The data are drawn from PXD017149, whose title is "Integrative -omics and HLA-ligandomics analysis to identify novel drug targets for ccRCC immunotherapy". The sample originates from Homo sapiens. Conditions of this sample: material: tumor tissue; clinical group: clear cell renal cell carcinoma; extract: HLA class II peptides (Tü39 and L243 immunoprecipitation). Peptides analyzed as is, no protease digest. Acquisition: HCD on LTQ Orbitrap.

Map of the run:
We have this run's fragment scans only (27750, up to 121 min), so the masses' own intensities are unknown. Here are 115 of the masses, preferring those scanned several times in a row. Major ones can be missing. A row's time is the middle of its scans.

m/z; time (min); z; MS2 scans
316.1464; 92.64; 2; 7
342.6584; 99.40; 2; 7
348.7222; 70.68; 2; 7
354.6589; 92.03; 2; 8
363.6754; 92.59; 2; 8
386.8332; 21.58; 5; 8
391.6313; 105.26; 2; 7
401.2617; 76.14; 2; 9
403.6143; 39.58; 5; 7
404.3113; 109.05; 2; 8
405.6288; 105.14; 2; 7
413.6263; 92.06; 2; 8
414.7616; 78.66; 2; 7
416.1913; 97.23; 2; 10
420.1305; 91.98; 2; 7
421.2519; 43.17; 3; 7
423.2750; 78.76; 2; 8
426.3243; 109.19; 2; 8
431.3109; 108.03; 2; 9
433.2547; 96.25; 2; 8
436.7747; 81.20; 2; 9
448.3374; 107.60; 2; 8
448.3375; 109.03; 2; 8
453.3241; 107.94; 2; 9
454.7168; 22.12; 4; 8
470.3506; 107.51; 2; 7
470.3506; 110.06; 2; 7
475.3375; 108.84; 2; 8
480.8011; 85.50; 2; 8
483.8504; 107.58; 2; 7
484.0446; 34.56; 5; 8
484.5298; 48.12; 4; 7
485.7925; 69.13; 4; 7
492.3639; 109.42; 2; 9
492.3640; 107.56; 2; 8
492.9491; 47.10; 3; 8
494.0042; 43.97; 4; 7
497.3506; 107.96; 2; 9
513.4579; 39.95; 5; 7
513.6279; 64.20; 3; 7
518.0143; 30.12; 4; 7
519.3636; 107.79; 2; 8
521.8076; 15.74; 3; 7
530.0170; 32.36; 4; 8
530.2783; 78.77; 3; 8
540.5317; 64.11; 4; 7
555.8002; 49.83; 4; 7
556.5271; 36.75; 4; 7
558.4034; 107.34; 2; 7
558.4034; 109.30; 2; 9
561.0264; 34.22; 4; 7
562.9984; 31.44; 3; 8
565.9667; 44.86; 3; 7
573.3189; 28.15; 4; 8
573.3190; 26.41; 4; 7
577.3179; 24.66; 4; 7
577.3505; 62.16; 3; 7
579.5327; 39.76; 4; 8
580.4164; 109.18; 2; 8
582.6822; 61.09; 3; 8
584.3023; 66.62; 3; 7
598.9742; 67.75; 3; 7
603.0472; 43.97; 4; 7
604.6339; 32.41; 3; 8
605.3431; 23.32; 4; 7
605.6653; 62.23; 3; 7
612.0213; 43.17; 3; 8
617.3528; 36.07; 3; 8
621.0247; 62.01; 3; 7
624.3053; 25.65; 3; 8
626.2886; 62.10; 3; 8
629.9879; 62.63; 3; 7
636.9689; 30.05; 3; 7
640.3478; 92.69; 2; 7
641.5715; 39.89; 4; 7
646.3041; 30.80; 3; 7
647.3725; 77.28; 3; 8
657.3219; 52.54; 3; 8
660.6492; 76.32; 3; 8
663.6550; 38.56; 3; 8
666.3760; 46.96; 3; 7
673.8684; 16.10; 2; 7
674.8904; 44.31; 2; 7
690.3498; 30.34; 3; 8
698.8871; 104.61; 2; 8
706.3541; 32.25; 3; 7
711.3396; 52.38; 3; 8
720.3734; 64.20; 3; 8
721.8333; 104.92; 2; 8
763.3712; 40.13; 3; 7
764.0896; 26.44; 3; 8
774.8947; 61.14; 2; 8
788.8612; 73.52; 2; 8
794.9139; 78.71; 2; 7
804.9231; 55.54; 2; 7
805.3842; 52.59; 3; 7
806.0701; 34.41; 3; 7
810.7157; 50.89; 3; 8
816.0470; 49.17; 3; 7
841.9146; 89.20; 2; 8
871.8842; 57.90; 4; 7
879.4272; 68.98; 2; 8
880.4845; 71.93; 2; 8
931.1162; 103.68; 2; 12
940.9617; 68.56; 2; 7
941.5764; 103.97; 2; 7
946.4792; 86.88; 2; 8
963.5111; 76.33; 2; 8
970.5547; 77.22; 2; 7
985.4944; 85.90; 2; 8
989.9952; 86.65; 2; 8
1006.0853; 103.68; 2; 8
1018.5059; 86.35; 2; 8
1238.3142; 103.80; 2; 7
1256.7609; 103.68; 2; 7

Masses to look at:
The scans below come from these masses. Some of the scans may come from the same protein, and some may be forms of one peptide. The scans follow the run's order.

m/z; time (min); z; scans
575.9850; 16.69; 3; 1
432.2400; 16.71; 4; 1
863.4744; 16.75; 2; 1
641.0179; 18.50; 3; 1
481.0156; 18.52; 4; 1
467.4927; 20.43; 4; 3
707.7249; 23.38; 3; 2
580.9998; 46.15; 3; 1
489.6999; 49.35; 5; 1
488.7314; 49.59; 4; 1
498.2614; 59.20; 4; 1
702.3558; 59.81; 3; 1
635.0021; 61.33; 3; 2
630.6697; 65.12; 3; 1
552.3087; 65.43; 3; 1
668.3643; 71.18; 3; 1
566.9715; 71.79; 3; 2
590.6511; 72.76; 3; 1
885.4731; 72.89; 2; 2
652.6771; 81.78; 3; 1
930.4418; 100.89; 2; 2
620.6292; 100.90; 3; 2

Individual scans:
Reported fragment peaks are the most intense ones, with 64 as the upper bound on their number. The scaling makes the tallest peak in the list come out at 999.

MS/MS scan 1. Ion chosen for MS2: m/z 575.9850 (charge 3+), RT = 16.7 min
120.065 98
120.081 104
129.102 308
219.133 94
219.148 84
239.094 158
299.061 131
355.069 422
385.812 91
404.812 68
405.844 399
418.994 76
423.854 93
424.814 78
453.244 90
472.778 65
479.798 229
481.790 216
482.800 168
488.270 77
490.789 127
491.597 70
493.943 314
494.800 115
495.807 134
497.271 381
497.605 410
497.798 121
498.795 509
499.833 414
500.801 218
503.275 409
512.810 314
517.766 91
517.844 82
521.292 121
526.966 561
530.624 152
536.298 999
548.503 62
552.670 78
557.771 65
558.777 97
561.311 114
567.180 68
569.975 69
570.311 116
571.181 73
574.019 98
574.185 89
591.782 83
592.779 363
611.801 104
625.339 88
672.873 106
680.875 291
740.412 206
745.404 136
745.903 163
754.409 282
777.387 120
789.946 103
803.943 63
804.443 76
Top hit: REFKSEKGRNKFVT
Confidence in the match: fairly confident
Ions assigned: y1 120.065 | y2 219.133 | b4 561.311 | b6 777.387 | b7++ 453.244 | b11++ 680.875 | b12++ 754.409 | b13++ 803.943 | b12-H2O++ 745.404 | precursor-H2O+++ 569.975 | precursor-NH3+++ 570.311 | Imm-F 120.081 | b12-H2O++ M+1 745.903 | b13++ M+1 804.443

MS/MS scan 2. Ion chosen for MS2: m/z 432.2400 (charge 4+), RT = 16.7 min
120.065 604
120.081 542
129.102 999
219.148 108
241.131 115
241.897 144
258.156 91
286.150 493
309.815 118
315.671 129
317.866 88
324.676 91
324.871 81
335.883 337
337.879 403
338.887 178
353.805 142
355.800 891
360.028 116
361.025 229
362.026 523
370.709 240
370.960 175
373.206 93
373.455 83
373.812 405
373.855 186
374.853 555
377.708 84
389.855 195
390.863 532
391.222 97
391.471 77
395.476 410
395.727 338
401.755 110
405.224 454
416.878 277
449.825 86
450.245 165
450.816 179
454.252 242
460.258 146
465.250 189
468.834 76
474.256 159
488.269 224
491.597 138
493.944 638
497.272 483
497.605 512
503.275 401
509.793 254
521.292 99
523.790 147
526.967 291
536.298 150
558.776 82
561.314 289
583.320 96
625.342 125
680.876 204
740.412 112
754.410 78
The same neutral mass as scan 1, at another charge and at about the same time. Shared peaks include scan 1's b4, b11++, b12++ and y1.
Top hit: REFKSEKGRNKFVT
Confidence in the match: fairly confident
Ions assigned: y1 120.065 | y10++ 583.320 | b2 286.150 | b4 561.314 | b5++ 324.676 | b11++ 680.876 | b11+++ 454.252 | b12++ 754.410 | b12+++ 503.275 | b13+++ 536.298 | b5-H2O++ 315.671 | a2 258.156 | a3 405.224 | Imm-F 120.081

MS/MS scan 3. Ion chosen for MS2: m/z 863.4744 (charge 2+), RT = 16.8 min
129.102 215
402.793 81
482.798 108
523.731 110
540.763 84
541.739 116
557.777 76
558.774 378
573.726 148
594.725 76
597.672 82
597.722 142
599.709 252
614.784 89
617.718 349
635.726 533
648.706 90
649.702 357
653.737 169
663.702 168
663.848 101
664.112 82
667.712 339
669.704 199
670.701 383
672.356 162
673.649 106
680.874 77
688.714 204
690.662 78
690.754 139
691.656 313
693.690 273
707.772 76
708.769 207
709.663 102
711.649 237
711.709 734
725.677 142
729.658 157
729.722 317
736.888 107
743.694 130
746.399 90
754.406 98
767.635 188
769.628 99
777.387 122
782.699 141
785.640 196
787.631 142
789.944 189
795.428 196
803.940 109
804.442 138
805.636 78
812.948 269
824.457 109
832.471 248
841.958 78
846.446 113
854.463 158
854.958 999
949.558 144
The same neutral mass as scan 1, at another charge and at about the same time. Shared peaks include scan 1's b6, b11++, b12++ and b13++.
Top hit: REFKSEKGRNKFVT
Confidence in the match: fairly confident
Ions assigned: y8 949.558 | b6 777.387 | b11++ 680.874 | b12++ 754.406 | b13++ 803.940 | y7-NH3 804.442 | b11-NH3++ 672.356 | b13-NH3++ 795.428 | precursor-H2O++ 854.463 | precursor-NH3++ 854.958

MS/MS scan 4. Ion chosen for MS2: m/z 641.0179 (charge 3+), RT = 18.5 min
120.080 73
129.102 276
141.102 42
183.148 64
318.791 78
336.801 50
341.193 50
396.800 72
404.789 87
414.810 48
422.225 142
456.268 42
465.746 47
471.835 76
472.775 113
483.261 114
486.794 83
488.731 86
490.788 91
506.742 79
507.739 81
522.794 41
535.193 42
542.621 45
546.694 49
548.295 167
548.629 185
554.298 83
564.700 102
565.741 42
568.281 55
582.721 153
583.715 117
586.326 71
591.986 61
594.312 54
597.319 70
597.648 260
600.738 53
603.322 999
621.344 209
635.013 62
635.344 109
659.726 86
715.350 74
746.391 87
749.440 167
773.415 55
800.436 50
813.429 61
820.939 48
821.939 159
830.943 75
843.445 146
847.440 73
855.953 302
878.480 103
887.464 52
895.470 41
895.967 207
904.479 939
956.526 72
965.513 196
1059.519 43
Top hit: IPANREFKSEKGRNKF
Confidence in the match: fairly confident
Ions assigned: y5 621.344 | y6 749.440 | y7 878.480 | y8 965.513 | y8++ 483.261 | y14++ 855.953 | y15++ 904.479 | y15+++ 603.322 | b8 956.526 | y14-NH3++ 847.440 | y15-H2O++ 895.470 | y15-NH3++ 895.967 | a2 183.148 | precursor-H2O+++ 635.013 | precursor-NH3+++ 635.344 | internal-KGRN 456.268 | internal-PANRE 568.281 | internal-PANREF 715.350 | Imm-F 120.080

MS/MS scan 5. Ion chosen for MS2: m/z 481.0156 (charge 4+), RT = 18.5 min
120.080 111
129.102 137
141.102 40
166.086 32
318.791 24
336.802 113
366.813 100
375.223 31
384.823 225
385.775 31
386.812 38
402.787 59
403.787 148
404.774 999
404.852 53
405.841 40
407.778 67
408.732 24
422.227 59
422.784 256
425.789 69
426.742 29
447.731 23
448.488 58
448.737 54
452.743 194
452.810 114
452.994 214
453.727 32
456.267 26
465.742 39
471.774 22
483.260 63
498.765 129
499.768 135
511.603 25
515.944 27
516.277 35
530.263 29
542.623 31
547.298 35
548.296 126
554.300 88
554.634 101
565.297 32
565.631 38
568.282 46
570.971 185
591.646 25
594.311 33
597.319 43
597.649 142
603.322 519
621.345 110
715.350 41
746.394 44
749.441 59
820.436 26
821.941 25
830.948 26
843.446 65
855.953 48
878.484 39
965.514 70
The same neutral mass as scan 4, at another charge and at about the same time. Shared peaks include that scan's y5, y6, y7, y8, y8++, y14++ and y15+++.
Top hit: IPANREFKSEKGRNKF
Confidence in the match: confident
Ions assigned: y1 166.086 | y5 621.345 | y6 749.441 | y6++ 375.223 | y7 878.484 | y8 965.514 | y8++ 483.260 | y13++ 820.436 | y13+++ 547.298 | y14++ 855.953 | y14+++ 570.971 | y15+++ 603.322 | y15++++ 452.743 | internal-KGRN 456.267 | internal-PANRE 568.282 | internal-PANREF 715.350 | Imm-F 120.080 | y15++++ M+1 452.994

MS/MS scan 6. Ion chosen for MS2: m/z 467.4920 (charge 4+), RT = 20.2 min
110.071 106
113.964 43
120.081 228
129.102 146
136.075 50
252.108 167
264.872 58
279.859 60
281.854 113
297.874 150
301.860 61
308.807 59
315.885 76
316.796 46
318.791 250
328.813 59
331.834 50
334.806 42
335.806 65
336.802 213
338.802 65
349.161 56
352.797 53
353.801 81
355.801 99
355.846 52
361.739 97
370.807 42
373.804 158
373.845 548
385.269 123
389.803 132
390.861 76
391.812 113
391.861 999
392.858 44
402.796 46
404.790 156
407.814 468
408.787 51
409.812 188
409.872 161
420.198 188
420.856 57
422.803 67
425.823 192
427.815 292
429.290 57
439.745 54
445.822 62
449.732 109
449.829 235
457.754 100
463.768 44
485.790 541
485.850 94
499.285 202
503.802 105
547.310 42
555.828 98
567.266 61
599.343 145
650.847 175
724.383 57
Top hit: HNPAFCSLATTKRRHQ
Confidence in the match: confident
Ions assigned: y7++ 463.768 | y8++ 499.285 | y9++ 555.828 | y10++ 599.343 | y11++ 650.847 | y12++ 724.383 | b2 252.108 | b3 349.161 | b4 420.198 | b5 567.266 | y9-NH3++ 547.310 | Imm-H 110.071 | Imm-F 120.081

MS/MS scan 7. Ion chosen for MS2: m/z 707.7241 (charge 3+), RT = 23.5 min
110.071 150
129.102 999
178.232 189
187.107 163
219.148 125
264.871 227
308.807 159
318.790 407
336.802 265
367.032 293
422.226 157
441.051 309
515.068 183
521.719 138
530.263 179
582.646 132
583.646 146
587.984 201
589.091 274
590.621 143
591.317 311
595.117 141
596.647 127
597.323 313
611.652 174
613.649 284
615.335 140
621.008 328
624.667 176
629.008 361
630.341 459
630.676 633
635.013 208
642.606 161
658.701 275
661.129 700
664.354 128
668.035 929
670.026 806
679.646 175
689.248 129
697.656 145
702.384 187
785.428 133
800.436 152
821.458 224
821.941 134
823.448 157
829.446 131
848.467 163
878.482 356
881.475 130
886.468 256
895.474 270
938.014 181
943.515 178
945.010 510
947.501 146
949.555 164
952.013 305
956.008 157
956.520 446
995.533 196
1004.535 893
Against scan 5, the neutral mass is about 200.12 Da heavier. Moved by the same mass, divided by the ion's charge: scan 5's y5 to 821.458 (y7 here), y6 to 949.555 (y8 here), y14++ to 956.008 (y16++ here), y15+++ to 670.026 (y17+++ here).
Top hit: IPANREFKSEKGRNKFVT
Confidence in the match: fairly confident
Ions assigned: y7 821.458 | y8 949.555 | y16++ 956.008 | y17++ 1004.535 | y17+++ 670.026 | b8 956.520 | b15++ 878.482 | b16++ 952.013 | y5-NH3 591.317 | y16-NH3++ 947.501 | y17-H2O++ 995.533

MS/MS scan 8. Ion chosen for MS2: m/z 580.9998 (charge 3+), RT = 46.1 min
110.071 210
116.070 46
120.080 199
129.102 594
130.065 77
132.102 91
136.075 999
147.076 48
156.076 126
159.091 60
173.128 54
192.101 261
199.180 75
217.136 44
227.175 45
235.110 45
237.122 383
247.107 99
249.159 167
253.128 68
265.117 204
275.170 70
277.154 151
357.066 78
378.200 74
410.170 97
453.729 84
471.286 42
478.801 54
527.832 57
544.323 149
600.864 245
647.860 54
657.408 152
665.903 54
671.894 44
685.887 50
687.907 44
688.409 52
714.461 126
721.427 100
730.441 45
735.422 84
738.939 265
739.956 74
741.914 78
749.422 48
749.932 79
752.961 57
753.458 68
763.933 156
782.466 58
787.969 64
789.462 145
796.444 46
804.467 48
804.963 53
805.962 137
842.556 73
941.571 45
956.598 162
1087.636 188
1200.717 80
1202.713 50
Top hit: YTYLIMNKGRLLKAG
Confidence in the match: confident
Ions assigned: y2 147.076 | y3 275.170 | y7 714.461 | y8 842.556 | y9 956.598 | y9++ 478.801 | y10 1087.636 | y10++ 544.323 | y11 1200.717 | y11++ 600.864 | y12++ 657.408 | y13++ 738.939 | y14++ 789.462 | b2 265.117 | b2-H2O 247.107 | b3-H2O 410.170 | a2 237.122 | internal-LI-CO 199.180 | internal-LI 227.175 | internal-YL-CO 249.159 | internal-YL 277.154 | internal-TYL 378.200 | Imm-Y 136.075

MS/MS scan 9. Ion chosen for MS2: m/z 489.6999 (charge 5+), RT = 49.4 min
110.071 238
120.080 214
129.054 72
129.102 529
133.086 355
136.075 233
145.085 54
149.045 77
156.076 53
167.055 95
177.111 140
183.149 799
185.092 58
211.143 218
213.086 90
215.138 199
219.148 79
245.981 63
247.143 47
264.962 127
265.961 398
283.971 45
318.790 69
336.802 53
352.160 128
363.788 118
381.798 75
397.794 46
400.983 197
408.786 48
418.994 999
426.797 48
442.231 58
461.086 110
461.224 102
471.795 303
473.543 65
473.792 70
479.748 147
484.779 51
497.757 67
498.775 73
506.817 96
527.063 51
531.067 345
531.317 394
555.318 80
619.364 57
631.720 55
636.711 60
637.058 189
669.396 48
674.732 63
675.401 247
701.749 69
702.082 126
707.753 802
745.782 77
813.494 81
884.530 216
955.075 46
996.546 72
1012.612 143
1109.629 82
Top hit: IPLPDEKSRVAILKANLRKSPV
Confidence in the match: fairly confident
Ions assigned: y2 215.138 | y7 813.494 | y8 884.530 | y9 1012.612 | y9++ 506.817 | y17++ 955.075 | y17+++ 637.058 | y18+++ 675.401 | y19+++ 707.753 | b2 211.143 | a2 183.149

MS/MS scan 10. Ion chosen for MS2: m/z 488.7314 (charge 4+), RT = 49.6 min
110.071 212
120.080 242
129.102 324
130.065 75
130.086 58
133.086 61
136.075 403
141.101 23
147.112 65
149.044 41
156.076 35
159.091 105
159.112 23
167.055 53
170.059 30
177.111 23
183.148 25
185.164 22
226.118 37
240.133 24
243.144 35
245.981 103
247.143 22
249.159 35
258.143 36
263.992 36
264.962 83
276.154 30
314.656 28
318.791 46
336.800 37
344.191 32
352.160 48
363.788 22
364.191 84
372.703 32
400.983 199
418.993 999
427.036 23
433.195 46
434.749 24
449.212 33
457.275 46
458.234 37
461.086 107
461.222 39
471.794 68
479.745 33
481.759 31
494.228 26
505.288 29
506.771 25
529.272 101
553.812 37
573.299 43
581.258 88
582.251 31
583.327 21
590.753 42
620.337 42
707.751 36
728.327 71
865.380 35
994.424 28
Top hit: KDKDWVWEHFSSMEK
Confidence in the match: confident
Ions assigned: y1 147.112 | y2 276.154 | y4 494.228 | y5 581.258 | y6 728.327 | y7 865.380 | y7++ 433.195 | y8 994.424 | y9++ 590.753 | b7++ 479.745 | y1-H2O 129.102 | y1-NH3 130.086 | y2-H2O 258.143 | b2-H2O 226.118 | internal-KDWV 529.272 | Imm-H 110.071 | Imm-F 120.080 | Imm-W 159.091

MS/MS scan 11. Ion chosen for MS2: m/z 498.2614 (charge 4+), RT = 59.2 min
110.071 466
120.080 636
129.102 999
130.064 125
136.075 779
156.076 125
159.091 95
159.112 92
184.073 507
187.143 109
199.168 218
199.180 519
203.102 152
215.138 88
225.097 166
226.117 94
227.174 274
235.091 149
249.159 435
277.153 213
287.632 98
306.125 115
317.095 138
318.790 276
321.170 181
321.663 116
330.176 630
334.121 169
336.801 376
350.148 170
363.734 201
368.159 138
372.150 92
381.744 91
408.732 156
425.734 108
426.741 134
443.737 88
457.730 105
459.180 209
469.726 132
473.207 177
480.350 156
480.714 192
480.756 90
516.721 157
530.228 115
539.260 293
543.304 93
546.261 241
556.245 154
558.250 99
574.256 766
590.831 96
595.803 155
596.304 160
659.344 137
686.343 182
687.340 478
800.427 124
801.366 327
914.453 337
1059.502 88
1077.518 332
Top hit: SDRNTLIIYLDKVSHSE
Confidence in the match: confident
Ions assigned: y2 235.091 | y3 372.150 | y4 459.180 | y5 558.250 | y6 686.343 | y7 801.366 | y8 914.453 | y8++ 457.730 | y9 1077.518 | y9++ 539.260 | y10++ 595.803 | b4 473.207 | b5 574.256 | b5++ 287.632 | b6 687.340 | b7 800.427 | y9-H2O 1059.502 | b5-H2O 556.245 | a5 546.261 | a6 659.344 | Imm-H 110.071 | Imm-Y 136.075 | y10++ M+1 596.304

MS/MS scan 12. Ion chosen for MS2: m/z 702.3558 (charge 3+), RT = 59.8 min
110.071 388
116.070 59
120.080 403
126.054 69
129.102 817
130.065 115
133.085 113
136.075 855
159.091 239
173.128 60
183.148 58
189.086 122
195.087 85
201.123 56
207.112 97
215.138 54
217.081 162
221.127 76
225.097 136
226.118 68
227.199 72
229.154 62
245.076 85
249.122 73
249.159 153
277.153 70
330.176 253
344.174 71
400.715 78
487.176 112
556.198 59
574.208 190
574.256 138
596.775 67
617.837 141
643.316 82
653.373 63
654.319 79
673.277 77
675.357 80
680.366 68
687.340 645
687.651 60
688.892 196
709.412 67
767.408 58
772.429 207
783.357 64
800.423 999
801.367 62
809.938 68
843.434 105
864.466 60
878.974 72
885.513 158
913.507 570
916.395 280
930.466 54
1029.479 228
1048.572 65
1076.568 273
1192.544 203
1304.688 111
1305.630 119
Relative to scan 11, this peptide measures about 115.03 Da heavier. Shared peaks include scan 11's b5, b6 and b7. Shifted by that mass: that scan's y3 to 487.176 (y4 here), y4 to 574.208 (y5 here), y5 to 673.277 (y6 here), y6 to 801.367 (y7 here), y7 to 916.395 (y8 here).
Top hit: SDRNTLIIYLDKVSHSED
Confidence in the match: confident
Ions assigned: y4 487.176 | y5 574.208 | y6 673.277 | y7 801.367 | y8 916.395 | y9 1029.479 | y10 1192.544 | y10++ 596.775 | y11 1305.630 | b5 574.256 | b6 687.340 | b6++ 344.174 | b7 800.423 | b7++ 400.715 | b8 913.507 | b9 1076.568 | b11 1304.688 | b14++ 809.938 | y2-H2O 245.076 | y5-H2O 556.198 | y7-H2O 783.357 | a7 772.429 | a8 885.513 | a9 1048.572 | internal-SE-CO 189.086 | internal-TL 215.138 | internal-SE 217.081 | internal-SH 225.097 | internal-IY-CO 249.159 | internal-IY 277.153 | Imm-H 110.071 | Imm-Y 136.075

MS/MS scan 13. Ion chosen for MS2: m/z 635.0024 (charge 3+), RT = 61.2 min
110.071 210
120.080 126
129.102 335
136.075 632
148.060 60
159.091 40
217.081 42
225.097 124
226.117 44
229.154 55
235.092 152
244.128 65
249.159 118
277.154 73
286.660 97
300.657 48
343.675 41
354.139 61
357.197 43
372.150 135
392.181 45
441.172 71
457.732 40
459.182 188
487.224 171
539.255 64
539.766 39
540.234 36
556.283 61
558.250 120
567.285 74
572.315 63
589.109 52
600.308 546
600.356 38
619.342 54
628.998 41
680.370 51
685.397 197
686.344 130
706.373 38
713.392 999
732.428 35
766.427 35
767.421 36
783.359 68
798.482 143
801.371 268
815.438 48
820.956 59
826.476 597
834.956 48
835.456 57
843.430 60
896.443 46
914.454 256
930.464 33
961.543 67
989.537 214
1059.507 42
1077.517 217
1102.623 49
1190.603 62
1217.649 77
Compared with scan 11, the neutral mass is about 87.03 Da lighter. Shared peaks include that scan's y3, y4, y5, y6, y7, y8, y8++ and y9. Moved by the same mass: scan 11's b5 to 487.224 (b4 here), b6 to 600.308 (b5 here), b7 to 713.392 (b6 here).
Top hit: DRNTLIIYLDKVSHSE
Confidence in the match: confident
Ions assigned: y1 148.060 | y2 235.092 | y3 372.150 | y4 459.182 | y5 558.250 | y6 686.344 | y6++ 343.675 | y7 801.371 | y8 914.454 | y8++ 457.732 | y9 1077.517 | y10 1190.603 | b4 487.224 | b5 600.308 | b5++ 300.657 | b6 713.392 | b6++ 357.197 | b7 826.476 | b8 989.537 | b9 1102.623 | b10 1217.649 | b13++ 766.427 | b14++ 834.956 | y2-H2O 217.081 | y3-H2O 354.139 | y4-H2O 441.172 | y5-H2O 540.234 | y7-H2O 783.359 | y7-H2O++ 392.181 | y8-H2O 896.443 | y9-H2O 1059.507 | a5 572.315 | a6 685.397 | a7 798.482 | a8 961.543 | precursor-H2O+++ 628.998 | internal-SH 225.097 | internal-DK 244.128 | internal-IY-CO 249.159 | internal-IY 277.154 | Imm-H 110.071 | Imm-Y 136.075 | b14++ M+1 835.456

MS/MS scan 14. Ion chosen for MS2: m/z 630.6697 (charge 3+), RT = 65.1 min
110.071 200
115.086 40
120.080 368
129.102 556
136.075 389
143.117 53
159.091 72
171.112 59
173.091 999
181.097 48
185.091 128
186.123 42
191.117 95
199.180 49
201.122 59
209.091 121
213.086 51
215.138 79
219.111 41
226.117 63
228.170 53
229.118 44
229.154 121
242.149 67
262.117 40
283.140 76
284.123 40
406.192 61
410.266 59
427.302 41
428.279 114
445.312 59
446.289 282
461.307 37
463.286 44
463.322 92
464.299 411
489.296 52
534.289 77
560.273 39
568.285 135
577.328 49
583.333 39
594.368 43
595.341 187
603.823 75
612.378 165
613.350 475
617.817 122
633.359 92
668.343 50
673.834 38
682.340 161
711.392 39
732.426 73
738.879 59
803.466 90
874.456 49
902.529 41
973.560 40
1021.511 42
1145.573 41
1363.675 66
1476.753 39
Top hit: AFKVHQYFNVELIQPG
Confidence in the match: confident
Ions assigned: y2 173.091 | b2 219.111 | b5 583.333 | b6 711.392 | b7 874.456 | b8 1021.511 | b9++ 568.285 | b10++ 617.817 | b11 1363.675 | b11++ 682.340 | b12 1476.753 | b12++ 738.879 | y3-H2O 283.140 | y3-NH3 284.123 | b11-NH3++ 673.834 | a2 191.117 | Imm-H 110.071 | Imm-F 120.080 | Imm-Y 136.075
Probably co-isolated: DPQTFYYAVAVVKKDSG, 3+, precursor 629.99. Ions: b2 213.086 | y4 406.192 | y5 534.289 | y7 732.426 | y9 902.529 | y10 973.560

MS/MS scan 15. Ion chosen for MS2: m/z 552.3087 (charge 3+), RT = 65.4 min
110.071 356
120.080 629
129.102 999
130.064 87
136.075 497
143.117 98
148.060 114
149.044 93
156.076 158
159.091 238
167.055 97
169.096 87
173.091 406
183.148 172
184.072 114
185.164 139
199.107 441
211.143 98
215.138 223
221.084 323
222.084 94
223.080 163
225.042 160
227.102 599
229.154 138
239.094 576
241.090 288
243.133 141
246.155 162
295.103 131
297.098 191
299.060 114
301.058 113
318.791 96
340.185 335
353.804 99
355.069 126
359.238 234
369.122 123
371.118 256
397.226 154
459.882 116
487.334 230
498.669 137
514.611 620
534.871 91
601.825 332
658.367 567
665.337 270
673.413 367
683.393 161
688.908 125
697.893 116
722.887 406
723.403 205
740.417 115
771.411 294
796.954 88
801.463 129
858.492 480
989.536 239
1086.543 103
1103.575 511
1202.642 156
Top hit: IPELVNMGQWKIRA
Confidence in the match: confident
Ions assigned: y2 246.155 | y3 359.238 | y4 487.334 | y5 673.413 | y6 801.463 | y7 858.492 | y8 989.536 | y9 1103.575 | y10 1202.642 | y10++ 601.825 | y11++ 658.367 | y12++ 722.887 | y13++ 771.411 | y13+++ 514.611 | b2 211.143 | b3 340.185 | y9-NH3 1086.543 | a2 183.148 | Imm-W 159.091

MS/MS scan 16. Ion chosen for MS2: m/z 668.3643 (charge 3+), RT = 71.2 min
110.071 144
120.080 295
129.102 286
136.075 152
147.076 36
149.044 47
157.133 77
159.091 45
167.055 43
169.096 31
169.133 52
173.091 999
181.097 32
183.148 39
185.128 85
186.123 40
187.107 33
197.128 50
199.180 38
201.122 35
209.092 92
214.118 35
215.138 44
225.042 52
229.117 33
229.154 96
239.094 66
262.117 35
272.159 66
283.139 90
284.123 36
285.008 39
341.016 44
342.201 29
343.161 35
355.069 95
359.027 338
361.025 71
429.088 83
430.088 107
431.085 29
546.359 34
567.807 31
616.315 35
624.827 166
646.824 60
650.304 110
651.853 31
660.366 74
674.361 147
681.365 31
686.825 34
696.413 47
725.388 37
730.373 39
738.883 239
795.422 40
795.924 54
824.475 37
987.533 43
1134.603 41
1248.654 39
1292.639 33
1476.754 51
Against scan 14, the neutral mass is about 113.08 Da heavier. The peaks in common include that scan's y2. Moved by the same mass, divided by the ion's charge: scan 14's b5 to 696.413 (b6 here), b6 to 824.475 (b7 here), b7 to 987.533 (b8 here), b8 to 1134.603 (b9 here), b9++ to 624.827 (b10++ here).
Top hit: LAFKVHQYFNVELIQPG
Confidence in the match: confident
Ions assigned: y2 173.091 | b2 185.128 | b6 696.413 | b7 824.475 | b8 987.533 | b9 1134.603 | b9++ 567.807 | b10 1248.654 | b10++ 624.827 | b11++ 674.361 | b12 1476.754 | b12++ 738.883 | b13++ 795.422 | y3-H2O 283.139 | y3-NH3 284.123 | b10-NH3++ 616.315 | b12-NH3++ 730.373 | a2 157.133 | internal-NV-CO 186.123 | internal-VE-CO 201.122 | internal-NV 214.118 | internal-VE 229.117 | internal-FN 262.117 | internal-VEL 342.201 | internal-NVE 343.161 | Imm-H 110.071 | Imm-F 120.080 | Imm-Y 136.075 | b13++ M+1 795.924

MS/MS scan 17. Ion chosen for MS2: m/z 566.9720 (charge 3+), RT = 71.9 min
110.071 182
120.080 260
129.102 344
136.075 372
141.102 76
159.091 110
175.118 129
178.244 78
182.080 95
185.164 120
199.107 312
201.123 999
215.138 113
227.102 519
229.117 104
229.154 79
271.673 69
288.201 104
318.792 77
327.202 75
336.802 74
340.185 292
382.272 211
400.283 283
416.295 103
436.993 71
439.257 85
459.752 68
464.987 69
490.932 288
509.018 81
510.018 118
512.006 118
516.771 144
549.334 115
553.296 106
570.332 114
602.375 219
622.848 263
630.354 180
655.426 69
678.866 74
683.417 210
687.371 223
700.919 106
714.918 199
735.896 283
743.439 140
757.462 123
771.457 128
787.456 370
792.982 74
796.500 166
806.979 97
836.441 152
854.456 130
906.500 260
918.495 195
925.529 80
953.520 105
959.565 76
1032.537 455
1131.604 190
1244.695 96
Top hit: DIPELVNMGQWKIR
Confidence in the match: confident
Ions assigned: y1 175.118 | y2 288.201 | y3 416.295 | y4 602.375 | y6 787.456 | y7 918.495 | y7++ 459.752 | y8 1032.537 | y8++ 516.771 | y9 1131.604 | y10 1244.695 | y10++ 622.848 | y11++ 687.371 | y12++ 735.896 | y12+++ 490.932 | b2 229.117 | a2 201.123 | internal-LVN 327.202 | internal-IPE 340.185 | internal-PELVN 553.296 | Imm-W 159.091

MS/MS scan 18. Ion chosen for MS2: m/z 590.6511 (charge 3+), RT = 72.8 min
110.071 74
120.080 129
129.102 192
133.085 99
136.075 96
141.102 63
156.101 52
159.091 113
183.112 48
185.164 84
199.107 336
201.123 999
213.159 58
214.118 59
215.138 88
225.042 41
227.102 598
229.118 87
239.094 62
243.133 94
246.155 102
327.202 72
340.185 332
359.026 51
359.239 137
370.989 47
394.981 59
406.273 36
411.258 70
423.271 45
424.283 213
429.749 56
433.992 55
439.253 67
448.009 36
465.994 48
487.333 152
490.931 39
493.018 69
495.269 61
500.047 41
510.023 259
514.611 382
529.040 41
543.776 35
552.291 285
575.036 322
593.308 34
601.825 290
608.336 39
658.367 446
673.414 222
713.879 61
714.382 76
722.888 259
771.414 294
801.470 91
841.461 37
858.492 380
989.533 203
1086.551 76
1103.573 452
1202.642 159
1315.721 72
Relative to scan 17, this peptide measures about 71.04 Da heavier. Shared peaks include scan 17's b2. Shifted by that mass: that scan's y1 to 246.155 (y2 here), y2 to 359.239 (y3 here), y3 to 487.333 (y4 here), y4 to 673.414 (y5 here), y6 to 858.492 (y7 here).
Top hit: DIPELVNMGQWKIRA
Confidence in the match: confident
Ions assigned: y2 246.155 | y3 359.239 | y4 487.333 | y5 673.414 | y6 801.470 | y7 858.492 | y7++ 429.749 | y8 989.533 | y8++ 495.269 | y9 1103.573 | y9++ 552.291 | y10 1202.642 | y10++ 601.825 | y11 1315.721 | y11++ 658.367 | y12++ 722.888 | y13++ 771.414 | y13+++ 514.611 | b2 229.118 | y7-NH3 841.461 | y9-NH3 1086.551 | y9-NH3++ 543.776 | y10-NH3++ 593.308 | y12-H2O++ 713.879 | a2 201.123 | internal-LV-CO 185.164 | internal-PE-CO 199.107 | internal-LV 213.159 | internal-VN 214.118 | internal-EL-CO 215.138 | internal-PE 227.102 | internal-EL 243.133 | internal-LVN 327.202 | internal-IPE 340.185 | internal-PELV 439.253 | Imm-W 159.091 | y12-H2O++ M+1 714.382

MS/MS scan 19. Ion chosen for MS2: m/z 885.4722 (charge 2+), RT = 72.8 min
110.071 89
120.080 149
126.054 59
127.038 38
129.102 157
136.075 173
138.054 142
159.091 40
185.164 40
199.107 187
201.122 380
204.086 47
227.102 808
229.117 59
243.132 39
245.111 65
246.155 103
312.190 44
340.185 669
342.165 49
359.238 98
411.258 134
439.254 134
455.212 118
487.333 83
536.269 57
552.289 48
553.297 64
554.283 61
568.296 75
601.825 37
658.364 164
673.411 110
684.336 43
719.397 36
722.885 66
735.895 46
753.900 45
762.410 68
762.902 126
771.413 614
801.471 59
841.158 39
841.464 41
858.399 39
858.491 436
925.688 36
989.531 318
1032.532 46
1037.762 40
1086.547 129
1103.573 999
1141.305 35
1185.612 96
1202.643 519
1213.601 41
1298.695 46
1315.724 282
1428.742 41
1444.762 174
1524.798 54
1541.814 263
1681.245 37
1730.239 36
The same neutral mass as scan 18, in a different charge state and at about the same time. Shared peaks include scan 18's y9, y9++, y10, y10++, y11, y11++, y12++ and y13++.
Top hit: DIPELVNMGQWKIRA
Confidence in the match: confident
Ions assigned: y2 246.155 | y3 359.238 | y4 487.333 | y5 673.411 | y6 801.471 | y7 858.491 | y8 989.531 | y9 1103.573 | y9++ 552.289 | y10 1202.643 | y10++ 601.825 | y11 1315.724 | y11++ 658.364 | y12 1444.762 | y12++ 722.885 | y13 1541.814 | y13++ 771.413 | b2 229.117 | b4 455.212 | b5 568.296 | y7-NH3 841.464 | y9-NH3 1086.547 | y10-NH3 1185.612 | y11-NH3 1298.695 | y13-H2O++ 762.410 | a2 201.122 | internal-PE-CO 199.107 | internal-PE 227.102 | internal-EL 243.132 | internal-IPE 340.185 | internal-PELV 439.254 | internal-PELVN 553.297 | internal-PELVNM 684.336 | Imm-W 159.091

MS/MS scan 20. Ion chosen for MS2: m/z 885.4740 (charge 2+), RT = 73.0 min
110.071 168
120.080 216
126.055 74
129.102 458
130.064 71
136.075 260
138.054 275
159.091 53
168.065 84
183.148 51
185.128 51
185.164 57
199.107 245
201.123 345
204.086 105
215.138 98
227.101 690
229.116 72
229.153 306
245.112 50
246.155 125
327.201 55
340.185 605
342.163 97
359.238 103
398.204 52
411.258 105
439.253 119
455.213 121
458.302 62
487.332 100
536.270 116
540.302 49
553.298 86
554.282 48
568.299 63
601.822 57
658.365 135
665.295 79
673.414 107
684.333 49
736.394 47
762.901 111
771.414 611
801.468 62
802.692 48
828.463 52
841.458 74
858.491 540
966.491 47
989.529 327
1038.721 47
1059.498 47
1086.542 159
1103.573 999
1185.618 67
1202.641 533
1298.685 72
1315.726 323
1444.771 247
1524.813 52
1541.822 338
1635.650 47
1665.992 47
The same neutral mass as scan 18, in a different charge state and at about the same time. Recurring here: scan 18's y7, y8, y9, y10, y10++, y11, y11++ and y13++.
Top hit: DIPELVNMGQWKIRA
Confidence in the match: confident
Ions assigned: y2 246.155 | y3 359.238 | y4 487.332 | y5 673.414 | y6 801.468 | y7 858.491 | y8 989.529 | y9 1103.573 | y10 1202.641 | y10++ 601.822 | y11 1315.726 | y11++ 658.365 | y12 1444.771 | y13 1541.822 | y13++ 771.414 | b2 229.116 | b4 455.213 | b5 568.299 | b13++ 762.901 | y7-NH3 841.458 | y9-NH3 1086.542 | y10-NH3 1185.618 | y11-NH3 1298.685 | a2 201.123 | a5 540.302 | internal-PE-CO 199.107 | internal-PE 227.101 | internal-LVN 327.201 | internal-IPE 340.185 | internal-PELV 439.253 | internal-PELVN 553.298 | internal-PELVNM 684.333 | Imm-W 159.091

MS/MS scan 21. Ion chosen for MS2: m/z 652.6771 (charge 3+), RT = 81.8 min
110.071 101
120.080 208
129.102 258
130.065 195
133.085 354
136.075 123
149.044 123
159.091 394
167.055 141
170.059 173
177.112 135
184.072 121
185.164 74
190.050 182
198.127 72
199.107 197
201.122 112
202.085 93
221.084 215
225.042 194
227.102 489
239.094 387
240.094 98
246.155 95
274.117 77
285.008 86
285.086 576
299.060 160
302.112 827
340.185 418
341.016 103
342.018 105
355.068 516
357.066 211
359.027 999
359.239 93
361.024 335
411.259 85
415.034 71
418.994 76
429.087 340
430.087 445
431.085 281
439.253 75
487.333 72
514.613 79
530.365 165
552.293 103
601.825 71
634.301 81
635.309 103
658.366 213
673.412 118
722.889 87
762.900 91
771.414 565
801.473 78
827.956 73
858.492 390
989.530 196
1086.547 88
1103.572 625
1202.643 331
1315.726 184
Compared with scan 20, this peptide measures about 186.08 Da heavier. Shared peaks include that scan's y7, y8, y9, y10, y10++, y11, y11++ and y13++.
Top hit: WDIPELVNMGQWKIRA
Confidence in the match: confident
Ions assigned: y2 246.155 | y3 359.239 | y4 487.333 | y5 673.412 | y6 801.473 | y7 858.492 | y8 989.530 | y9 1103.572 | y9++ 552.293 | y10 1202.643 | y10++ 601.825 | y11 1315.726 | y11++ 658.366 | y12++ 722.889 | y13++ 771.414 | y13+++ 514.613 | y14++ 827.956 | b2 302.112 | y9-NH3 1086.547 | y13-NH3++ 762.900 | a2 274.117 | internal-IPE 340.185 | internal-PELV 439.253 | Imm-W 159.091

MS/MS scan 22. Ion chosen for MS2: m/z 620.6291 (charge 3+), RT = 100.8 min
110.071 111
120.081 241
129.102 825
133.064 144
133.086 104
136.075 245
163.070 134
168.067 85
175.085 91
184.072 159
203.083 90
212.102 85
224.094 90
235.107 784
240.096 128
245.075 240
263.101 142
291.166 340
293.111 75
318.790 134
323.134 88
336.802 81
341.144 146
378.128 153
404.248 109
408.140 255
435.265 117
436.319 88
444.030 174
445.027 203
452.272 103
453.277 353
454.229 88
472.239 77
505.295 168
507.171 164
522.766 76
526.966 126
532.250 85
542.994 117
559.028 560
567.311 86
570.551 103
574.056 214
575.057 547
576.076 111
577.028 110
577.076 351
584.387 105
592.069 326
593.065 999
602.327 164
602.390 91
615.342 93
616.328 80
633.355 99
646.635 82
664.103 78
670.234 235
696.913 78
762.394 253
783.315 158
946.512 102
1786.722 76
Top hit: DFDEYIMAIEQTIKSG
Confidence in the match: confident
Ions assigned: y2 163.070 | y3 291.166 | y4 404.248 | y5 505.295 | y6 633.355 | y7 762.394 | y9 946.512 | b2 263.101 | b3 378.128 | b4 507.171 | b5 670.234 | b6 783.315 | y6-H2O 615.342 | y6-NH3 616.328 | a2 235.107 | internal-DEY 408.140 | internal-IEQT 472.239 | Imm-F 120.081 | Imm-Y 136.075

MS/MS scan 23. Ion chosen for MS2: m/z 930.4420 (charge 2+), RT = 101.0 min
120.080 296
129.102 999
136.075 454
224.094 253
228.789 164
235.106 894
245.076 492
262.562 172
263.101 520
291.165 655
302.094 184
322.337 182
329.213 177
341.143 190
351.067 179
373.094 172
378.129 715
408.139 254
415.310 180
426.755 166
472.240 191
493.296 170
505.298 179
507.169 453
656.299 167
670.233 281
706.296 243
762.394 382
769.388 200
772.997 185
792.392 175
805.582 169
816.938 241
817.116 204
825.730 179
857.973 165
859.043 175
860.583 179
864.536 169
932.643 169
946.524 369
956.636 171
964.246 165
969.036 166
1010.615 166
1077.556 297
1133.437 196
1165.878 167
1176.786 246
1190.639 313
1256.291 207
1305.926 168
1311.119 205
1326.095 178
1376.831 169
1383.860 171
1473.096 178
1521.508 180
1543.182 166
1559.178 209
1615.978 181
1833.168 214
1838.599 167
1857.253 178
The same neutral mass as scan 22, in a different charge state and at about the same time. The peaks in common include that scan's b2, b3, b4, b5, y3, y5, y7 and y9.
Top hit: DFDEYIMAIEQTIKSG
Confidence in the match: confident
Ions assigned: y3 291.165 | y5 505.298 | y7 762.394 | y9 946.524 | y10 1077.556 | y11 1190.639 | b2 263.101 | b3 378.129 | b4 507.169 | b5 670.233 | a2 235.106 | internal-DEY 408.139 | internal-IEQT 472.240 | Imm-F 120.080 | Imm-Y 136.075

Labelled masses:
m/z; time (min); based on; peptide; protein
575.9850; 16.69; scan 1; REFKSEKGRNKFVT; C3
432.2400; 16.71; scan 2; REFKSEKGRNKFVT; C3
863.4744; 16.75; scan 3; REFKSEKGRNKFVT; C3
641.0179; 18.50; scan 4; IPANREFKSEKGRNKF; C3
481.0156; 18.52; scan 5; IPANREFKSEKGRNKF; C3
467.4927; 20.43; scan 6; HNPAFCSLATTKRRHQ; C3
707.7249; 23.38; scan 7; IPANREFKSEKGRNKFVT; C3
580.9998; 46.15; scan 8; YTYLIMNKGRLLKAG; C3
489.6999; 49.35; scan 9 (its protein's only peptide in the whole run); IPLPDEKSRVAILKANLRKSPV; VCP (rests on one peptide)
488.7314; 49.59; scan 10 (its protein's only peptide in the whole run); KDKDWVWEHFSSMEK; TLR3 (rests on one peptide)
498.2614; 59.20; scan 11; SDRNTLIIYLDKVSHSE; C3
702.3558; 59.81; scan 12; SDRNTLIIYLDKVSHSED; C3
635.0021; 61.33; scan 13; DRNTLIIYLDKVSHSE; C3
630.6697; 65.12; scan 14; AFKVHQYFNVELIQPG; C3
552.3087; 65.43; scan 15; IPELVNMGQWKIRA; C3
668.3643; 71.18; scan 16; LAFKVHQYFNVELIQPG; C3
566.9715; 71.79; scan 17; DIPELVNMGQWKIR; C3
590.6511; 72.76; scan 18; DIPELVNMGQWKIRA; C3
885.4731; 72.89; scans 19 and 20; DIPELVNMGQWKIRA; C3
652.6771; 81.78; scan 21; WDIPELVNMGQWKIRA; C3
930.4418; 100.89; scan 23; DFDEYIMAIEQTIKSG; C3
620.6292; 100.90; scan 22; DFDEYIMAIEQTIKSG; C3

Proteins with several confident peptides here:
- Scans 1, 2, 3, 4, 5, 6, 7, 8, 11, 12, 13, 14, 15, 16, 17, 18, 19, 20, 21, 22 and 23: 15 peptides of Complement C3 (C3, P01024). These scans cover residues 90-107, 193-208, 490-504, 868-883, 1439-1456, 1459-1475 and 1557-1572 of its 1663 residues.